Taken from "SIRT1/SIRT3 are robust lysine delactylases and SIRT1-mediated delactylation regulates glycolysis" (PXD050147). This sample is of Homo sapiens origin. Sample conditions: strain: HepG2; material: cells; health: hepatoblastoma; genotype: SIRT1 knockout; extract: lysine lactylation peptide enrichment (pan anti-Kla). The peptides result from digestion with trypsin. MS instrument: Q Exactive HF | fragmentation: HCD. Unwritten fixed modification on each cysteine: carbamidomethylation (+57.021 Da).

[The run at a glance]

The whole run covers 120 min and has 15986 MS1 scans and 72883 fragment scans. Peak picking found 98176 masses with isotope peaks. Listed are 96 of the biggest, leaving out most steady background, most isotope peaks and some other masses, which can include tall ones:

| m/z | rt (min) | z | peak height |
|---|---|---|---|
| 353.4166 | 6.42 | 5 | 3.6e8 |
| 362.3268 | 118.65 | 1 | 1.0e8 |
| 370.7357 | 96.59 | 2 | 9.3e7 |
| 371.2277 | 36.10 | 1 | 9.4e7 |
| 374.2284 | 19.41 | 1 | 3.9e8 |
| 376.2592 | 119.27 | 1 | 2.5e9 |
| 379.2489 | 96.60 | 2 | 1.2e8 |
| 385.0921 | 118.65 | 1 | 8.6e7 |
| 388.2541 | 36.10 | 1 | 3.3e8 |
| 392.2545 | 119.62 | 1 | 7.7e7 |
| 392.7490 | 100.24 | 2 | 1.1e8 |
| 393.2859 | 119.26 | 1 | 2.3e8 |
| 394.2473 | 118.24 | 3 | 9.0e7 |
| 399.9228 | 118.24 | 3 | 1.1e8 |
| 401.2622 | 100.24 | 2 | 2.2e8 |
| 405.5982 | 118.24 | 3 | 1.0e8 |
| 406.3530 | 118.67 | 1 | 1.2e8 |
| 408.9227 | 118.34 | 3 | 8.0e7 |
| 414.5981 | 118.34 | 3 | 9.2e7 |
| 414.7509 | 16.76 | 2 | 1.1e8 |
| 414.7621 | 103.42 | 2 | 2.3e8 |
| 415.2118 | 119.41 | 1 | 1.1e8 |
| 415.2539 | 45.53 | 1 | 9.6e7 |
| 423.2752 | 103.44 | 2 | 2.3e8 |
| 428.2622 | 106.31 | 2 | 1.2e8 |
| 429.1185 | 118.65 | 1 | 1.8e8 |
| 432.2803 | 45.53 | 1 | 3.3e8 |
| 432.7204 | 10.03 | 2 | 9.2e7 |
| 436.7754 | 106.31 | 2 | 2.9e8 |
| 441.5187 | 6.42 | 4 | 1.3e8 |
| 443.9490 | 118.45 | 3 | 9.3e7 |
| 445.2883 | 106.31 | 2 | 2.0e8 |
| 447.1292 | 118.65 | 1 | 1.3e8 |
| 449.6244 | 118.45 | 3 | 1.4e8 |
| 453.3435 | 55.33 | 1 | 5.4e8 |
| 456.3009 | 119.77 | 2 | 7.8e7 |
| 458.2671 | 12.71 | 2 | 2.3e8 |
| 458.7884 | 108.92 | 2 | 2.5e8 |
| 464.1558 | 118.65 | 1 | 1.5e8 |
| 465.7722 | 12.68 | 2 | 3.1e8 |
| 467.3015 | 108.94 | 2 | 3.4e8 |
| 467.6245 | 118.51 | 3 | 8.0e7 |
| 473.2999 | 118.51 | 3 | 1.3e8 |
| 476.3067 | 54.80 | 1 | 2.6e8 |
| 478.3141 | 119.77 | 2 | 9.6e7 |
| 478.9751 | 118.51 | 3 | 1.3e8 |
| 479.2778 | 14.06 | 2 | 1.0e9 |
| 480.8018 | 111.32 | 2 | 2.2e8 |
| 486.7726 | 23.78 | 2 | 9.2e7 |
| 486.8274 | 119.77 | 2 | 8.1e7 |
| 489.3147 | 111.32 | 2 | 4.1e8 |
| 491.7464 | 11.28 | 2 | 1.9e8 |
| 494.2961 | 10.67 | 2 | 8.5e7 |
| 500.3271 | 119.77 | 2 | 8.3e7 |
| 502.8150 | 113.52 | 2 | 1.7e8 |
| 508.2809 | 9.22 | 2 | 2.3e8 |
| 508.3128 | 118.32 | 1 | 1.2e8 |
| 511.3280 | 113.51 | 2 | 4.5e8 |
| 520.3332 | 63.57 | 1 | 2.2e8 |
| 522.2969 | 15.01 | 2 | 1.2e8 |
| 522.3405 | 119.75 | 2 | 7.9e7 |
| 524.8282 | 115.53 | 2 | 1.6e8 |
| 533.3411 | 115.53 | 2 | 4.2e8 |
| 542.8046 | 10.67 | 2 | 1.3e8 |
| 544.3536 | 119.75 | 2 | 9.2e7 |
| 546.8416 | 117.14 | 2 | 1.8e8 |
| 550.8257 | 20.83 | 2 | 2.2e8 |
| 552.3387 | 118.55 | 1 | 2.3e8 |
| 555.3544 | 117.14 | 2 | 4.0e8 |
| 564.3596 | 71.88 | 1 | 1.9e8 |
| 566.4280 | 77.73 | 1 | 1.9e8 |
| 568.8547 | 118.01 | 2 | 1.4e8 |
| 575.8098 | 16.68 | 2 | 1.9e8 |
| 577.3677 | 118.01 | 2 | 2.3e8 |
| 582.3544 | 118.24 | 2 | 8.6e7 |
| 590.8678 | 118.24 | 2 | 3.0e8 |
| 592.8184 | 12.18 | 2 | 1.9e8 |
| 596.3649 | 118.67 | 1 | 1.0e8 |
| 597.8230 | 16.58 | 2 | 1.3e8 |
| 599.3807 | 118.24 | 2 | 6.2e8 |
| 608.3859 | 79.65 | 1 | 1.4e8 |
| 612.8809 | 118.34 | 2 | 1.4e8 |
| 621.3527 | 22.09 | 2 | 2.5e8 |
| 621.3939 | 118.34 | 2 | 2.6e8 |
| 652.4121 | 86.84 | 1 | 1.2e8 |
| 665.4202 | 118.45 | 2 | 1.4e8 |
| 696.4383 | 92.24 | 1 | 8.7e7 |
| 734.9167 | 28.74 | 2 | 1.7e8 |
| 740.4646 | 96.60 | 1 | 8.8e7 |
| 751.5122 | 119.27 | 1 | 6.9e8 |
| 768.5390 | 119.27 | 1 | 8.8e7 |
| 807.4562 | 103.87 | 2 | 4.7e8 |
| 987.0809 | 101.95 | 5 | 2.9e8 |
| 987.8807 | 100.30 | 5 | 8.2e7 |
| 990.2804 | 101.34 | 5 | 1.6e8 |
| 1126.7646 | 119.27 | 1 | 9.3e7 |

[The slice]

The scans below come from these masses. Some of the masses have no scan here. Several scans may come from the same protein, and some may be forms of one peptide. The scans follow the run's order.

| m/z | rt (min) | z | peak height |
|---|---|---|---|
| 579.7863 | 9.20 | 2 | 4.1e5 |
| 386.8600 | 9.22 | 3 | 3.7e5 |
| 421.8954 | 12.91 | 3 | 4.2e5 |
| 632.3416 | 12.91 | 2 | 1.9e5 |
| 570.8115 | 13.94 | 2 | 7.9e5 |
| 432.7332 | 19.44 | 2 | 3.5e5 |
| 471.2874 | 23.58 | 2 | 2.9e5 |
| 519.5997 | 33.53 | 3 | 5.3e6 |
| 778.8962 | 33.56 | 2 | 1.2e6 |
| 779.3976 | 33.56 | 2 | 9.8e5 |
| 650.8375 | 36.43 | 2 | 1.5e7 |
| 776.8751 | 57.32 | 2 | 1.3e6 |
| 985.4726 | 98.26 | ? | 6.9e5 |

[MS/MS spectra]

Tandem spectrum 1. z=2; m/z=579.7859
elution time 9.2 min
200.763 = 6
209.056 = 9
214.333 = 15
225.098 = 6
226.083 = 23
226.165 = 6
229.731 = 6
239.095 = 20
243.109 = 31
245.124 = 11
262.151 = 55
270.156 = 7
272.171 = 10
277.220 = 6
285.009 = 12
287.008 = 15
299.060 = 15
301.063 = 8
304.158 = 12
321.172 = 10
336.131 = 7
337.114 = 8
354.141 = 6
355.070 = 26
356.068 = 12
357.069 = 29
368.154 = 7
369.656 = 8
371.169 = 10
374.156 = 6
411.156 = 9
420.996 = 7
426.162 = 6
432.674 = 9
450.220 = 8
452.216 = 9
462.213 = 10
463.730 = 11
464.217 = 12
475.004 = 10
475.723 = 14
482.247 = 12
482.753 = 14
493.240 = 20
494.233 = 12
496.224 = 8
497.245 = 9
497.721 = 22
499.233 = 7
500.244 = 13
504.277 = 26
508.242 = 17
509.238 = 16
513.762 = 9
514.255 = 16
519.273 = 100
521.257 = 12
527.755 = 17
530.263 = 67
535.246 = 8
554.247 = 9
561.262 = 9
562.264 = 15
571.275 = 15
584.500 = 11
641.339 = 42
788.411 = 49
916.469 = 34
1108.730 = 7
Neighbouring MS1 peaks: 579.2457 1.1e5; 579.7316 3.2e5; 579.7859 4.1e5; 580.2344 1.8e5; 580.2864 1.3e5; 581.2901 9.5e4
Candidates:
1) NQQFHK(lac)ER: high, 90%
Assignments:
ion	m/z
b2-H2O	225.098
b2-NH3	226.083
b2	243.109
y2	304.158
y4++	321.172
b3-NH3	354.141
b3	371.169
y6-NH3++	450.220
y3	504.277
y7-H2O++	513.762
y7-NH3++	514.255
precursor-NH3++	571.275
y4	641.339
y5	788.411
y6	916.469

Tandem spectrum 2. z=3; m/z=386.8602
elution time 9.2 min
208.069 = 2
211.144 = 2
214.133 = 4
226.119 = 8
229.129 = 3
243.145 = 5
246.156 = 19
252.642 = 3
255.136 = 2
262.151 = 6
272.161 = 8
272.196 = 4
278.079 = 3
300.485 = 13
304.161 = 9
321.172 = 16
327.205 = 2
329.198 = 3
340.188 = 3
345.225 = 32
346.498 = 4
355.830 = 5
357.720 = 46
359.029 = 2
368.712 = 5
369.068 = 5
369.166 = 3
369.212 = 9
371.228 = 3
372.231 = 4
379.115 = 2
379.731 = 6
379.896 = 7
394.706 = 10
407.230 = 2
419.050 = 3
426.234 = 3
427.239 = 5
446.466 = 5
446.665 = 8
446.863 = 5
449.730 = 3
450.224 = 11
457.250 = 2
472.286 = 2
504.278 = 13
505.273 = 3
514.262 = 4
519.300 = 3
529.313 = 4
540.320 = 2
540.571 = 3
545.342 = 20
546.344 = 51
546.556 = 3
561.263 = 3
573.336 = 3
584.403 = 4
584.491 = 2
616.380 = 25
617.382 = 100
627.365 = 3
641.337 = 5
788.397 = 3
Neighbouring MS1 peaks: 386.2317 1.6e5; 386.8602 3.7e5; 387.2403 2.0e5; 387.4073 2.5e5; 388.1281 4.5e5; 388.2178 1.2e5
Candidates:
1) NQQFHK(lac)ER: very low, 35%
Assignments:
ion	m/z
y3++	252.642
y2	304.161
y4++	321.172
y5++	394.706
y6-H2O++	449.730
y6-NH3++	450.224
y3	504.278
y4	641.337
y5	788.397

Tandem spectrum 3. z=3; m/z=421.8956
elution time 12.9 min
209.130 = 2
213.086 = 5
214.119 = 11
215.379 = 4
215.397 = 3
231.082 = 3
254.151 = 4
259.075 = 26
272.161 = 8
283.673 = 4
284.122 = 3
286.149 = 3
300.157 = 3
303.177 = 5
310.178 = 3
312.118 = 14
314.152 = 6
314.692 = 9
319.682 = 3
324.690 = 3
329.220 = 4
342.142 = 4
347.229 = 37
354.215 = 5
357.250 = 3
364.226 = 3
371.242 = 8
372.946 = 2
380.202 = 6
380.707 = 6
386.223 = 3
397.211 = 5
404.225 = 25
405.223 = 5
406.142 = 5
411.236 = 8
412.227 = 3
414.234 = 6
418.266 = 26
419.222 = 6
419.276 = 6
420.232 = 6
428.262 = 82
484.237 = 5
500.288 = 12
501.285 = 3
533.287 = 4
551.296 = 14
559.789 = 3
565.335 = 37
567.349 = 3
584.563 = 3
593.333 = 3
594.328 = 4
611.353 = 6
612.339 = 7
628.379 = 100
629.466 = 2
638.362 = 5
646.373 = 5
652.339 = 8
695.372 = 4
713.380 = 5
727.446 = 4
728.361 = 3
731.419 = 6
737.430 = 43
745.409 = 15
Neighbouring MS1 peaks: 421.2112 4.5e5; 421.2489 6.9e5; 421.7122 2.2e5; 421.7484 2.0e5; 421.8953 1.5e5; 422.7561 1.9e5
Candidates:
1) KPGEK(lac)TFTQR: very low, 20%
2) K(lac)PGEKTFTQR: very low, 15%
Assignments for the leading candidate:
ion	m/z
b2-NH3	209.130
y2-NH3	286.149
y2	303.177
y3	404.225
b4	412.227
y4-H2O	533.287
y4	551.296
b5-H2O	594.328
b5	612.339
y5	652.339
b6-H2O	695.372
b6	713.380

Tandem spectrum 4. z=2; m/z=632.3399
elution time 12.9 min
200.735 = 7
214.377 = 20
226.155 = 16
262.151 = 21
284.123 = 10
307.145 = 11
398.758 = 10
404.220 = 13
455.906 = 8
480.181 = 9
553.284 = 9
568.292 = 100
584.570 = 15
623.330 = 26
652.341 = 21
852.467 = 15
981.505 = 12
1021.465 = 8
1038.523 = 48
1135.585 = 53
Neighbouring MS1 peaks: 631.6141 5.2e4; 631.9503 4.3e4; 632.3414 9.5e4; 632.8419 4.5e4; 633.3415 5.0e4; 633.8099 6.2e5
Candidates:
1) KPGEK(lac)TFTQR: moderate, 75%
Assignments:
ion	m/z
b2	226.155
PGE internal	284.123
y3	404.220
y9++	568.292
precursor-H2O++	623.330
y5	652.341
y6	852.467
y7	981.505
y8	1038.523
y9	1135.585

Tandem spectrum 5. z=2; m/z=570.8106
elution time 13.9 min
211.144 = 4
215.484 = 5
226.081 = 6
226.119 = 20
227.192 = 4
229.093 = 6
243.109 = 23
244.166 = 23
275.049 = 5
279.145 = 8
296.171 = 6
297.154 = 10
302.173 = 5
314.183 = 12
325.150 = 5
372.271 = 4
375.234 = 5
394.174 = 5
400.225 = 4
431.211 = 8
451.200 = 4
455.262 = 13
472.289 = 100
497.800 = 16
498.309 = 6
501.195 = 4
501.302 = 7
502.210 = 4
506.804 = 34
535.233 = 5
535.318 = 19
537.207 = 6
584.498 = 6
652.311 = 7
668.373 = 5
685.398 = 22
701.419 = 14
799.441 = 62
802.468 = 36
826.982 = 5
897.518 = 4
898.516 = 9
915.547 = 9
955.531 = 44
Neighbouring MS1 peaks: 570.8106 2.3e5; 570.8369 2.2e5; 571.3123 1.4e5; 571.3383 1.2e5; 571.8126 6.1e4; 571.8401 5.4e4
Candidates:
1) GQGVNNVPK(lac)R: high, 90%
Assignments:
ion	m/z
b3-NH3	226.081
NN internal	229.093
b3	243.109
b4-NH3	325.150
y2	375.234
y6++	400.225
y3-NH3	455.262
y3	472.289
b7-NH3	652.311
y5-NH3	668.373
y5	685.398
y6	799.441
y7	898.516
y8	955.531

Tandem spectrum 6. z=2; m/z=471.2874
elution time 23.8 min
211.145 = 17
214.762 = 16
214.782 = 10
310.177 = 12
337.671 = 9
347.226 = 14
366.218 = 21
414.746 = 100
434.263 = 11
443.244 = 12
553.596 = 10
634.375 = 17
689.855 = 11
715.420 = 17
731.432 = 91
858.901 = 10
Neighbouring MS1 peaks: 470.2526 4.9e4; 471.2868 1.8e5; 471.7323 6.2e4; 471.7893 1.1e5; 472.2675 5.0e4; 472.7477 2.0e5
Candidates:
1) LPPTVSK(lac)K: moderate, 80%
2) LPPTVSKK(lac): very low, 5%
Assignments for the leading candidate:
ion	m/z
b2	211.145
y2	347.226
y6++	366.218
y7++	414.746
y3	434.263
y5	634.375
y6	731.432

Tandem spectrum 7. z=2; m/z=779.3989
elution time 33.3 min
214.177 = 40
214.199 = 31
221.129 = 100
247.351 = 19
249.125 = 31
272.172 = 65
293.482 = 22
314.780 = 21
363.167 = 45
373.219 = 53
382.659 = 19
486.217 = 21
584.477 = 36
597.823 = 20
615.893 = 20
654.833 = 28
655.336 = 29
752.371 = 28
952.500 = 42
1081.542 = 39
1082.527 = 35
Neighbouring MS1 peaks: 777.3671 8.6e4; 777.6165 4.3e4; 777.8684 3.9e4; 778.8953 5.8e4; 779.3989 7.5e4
Candidates:
1) TFNLEK(lac)QNHTPR with an M+1 precursor: high, 90%
Assignments:
ion	m/z
a2	221.129
b2	249.125
y2	272.172
b3	363.167
y3	373.219
y9++	597.823
y10++	654.833
y10++ iso1	655.336
y7	952.500
y8	1081.542

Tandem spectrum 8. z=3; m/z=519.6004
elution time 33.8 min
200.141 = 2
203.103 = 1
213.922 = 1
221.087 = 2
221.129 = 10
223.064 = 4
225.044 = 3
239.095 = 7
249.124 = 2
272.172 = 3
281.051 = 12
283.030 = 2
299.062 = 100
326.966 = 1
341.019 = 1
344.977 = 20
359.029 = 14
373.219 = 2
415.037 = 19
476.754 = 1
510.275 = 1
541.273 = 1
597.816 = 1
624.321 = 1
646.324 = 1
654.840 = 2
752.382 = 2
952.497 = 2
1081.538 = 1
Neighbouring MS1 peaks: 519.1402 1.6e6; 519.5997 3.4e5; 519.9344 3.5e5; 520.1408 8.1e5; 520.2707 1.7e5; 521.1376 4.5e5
Candidates:
1) TFNLEK(lac)QNHTPR: low, 40%
Assignments:
ion	m/z
a2	221.129
b2	249.124
y2	272.172
y3	373.219
y7++	476.754
y4	510.275
y8++	541.273
y9++	597.816
y5	624.321
y10-NH3++	646.324
y10++	654.840
y6	752.382
y7	952.497
y8	1081.538

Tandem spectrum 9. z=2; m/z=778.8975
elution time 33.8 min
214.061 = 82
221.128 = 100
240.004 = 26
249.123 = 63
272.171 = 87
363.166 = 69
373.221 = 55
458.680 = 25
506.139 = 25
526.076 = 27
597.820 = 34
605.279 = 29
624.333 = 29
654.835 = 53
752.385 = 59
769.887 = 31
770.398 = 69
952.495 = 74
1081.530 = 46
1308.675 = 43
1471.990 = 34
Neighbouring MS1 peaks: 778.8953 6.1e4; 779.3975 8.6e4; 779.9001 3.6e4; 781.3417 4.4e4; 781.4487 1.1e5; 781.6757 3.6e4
Candidates:
1) TFNLEK(lac)QNHTPR: moderate, 75%
Assignments:
ion	m/z
a2	221.128
b2	249.123
y2	272.171
b3	363.166
y3	373.221
y9++	597.820
y5	624.333
y10++	654.835
y6	752.385
precursor-H2O++	769.887
y7	952.495
y8	1081.530
y10	1308.675

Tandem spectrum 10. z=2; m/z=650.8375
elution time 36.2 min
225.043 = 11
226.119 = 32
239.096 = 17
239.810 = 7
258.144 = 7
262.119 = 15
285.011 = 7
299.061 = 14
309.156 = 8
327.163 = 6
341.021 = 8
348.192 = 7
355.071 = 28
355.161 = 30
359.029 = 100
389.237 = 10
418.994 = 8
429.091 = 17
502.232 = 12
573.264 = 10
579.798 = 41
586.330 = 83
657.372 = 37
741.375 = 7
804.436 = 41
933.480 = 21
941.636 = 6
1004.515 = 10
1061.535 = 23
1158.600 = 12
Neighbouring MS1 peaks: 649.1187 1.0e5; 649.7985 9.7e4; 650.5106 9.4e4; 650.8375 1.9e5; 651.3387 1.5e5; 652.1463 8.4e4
Candidates:
1) AAPGAEFAPNK(lac)R: moderate, 70%
Assignments:
ion	m/z
APG internal	226.119
PGAE internal	355.161
PGAEF internal	502.232
PGAEFA internal	573.264
y10++	579.798
y4	586.330
y5	657.372
y6	804.436
y7	933.480
y8	1004.515
y9	1061.535

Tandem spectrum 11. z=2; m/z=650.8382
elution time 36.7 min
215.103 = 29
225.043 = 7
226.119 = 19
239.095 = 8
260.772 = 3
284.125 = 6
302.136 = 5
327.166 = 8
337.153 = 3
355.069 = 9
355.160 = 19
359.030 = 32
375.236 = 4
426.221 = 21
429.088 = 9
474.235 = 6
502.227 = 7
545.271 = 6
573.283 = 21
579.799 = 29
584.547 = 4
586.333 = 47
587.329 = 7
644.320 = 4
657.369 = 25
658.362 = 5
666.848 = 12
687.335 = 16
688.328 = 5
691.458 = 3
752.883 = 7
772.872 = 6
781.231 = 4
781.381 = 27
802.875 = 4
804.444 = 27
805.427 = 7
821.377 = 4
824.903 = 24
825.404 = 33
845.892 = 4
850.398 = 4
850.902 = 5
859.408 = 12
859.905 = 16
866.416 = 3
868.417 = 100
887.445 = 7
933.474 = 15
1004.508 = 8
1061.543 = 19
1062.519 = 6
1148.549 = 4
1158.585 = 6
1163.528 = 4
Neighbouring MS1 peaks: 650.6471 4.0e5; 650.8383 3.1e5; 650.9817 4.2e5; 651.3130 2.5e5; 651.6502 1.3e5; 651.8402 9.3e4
Candidates:
1) AAPGAEFAPNK(lac)R: moderate, 75%
Assignments:
ion	m/z
APG internal	226.119
PGAE internal	355.160
y2	375.236
PGAEF internal	502.227
y10++	579.799
y4	586.333
y5	657.369
y6	804.444
y7	933.474
y8	1004.508
y9	1061.543
y10	1158.585

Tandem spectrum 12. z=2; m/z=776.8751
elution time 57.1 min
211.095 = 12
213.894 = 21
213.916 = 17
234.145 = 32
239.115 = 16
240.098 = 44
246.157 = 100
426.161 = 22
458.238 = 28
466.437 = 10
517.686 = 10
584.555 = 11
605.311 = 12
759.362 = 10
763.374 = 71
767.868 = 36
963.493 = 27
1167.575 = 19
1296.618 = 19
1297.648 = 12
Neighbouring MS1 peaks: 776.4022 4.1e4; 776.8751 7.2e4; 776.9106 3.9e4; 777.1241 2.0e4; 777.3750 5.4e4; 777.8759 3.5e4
Candidates:
1) QQEGFK(lac)GTFPDAR: moderate, 75%
Assignments:
ion	m/z
b2-H2O	239.115
b2-NH3	240.098
y2	246.157
b4-NH3	426.161
y4	458.238
y5	605.311
y7	763.374
precursor-H2O++	767.868
y8	963.493
y10	1167.575
y11	1296.618

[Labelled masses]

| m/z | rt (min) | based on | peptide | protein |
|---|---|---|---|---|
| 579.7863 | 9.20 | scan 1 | NQQFHK(lac)ER | NONO |
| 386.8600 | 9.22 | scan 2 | NQQFHK(lac)ER (only a guess) | NONO, if the peptide is right |
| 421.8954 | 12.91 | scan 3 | KPGEK(lac)TFTQR (only a guess) | NONO, if the peptide is right |
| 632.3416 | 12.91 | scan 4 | KPGEK(lac)TFTQR (uncertain) | NONO, if the peptide is right |
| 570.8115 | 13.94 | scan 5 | GQGVNNVPK(lac)R | SPTY2D1 |
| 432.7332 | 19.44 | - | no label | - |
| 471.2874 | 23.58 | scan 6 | LPPTVSK(lac)K (site uncertain) | SPTY2D1 |
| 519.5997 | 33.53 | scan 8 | TFNLEK(lac)QNHTPR (only a guess) | NONO, if the peptide is right |
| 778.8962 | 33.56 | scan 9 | TFNLEK(lac)QNHTPR (uncertain) | NONO, if the peptide is right |
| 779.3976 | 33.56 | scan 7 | TFNLEK(lac)QNHTPR with an M+1 precursor | NONO |
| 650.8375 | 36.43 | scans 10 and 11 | AAPGAEFAPNK(lac)R (uncertain) | NONO, if the peptide is right |
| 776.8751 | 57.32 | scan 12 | QQEGFK(lac)GTFPDAR (uncertain) | NONO, if the peptide is right |
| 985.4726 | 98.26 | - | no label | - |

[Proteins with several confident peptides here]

- Scans 1 and 7: 2 peptides of Non-POU domain-containing octamer-binding protein (NONO, Q15233). These scans cover residues 6-17 and 244-251 of its 471 residues. Scans 2, 3, 4, 8, 9, 10, 11 and 12 may belong here too.
- Scans 5 and 6: 2 peptides of Protein SPT2 homolog (SPTY2D1, Q68D10). These scans cover residues 13-22 and 223-230 of its 685 residues.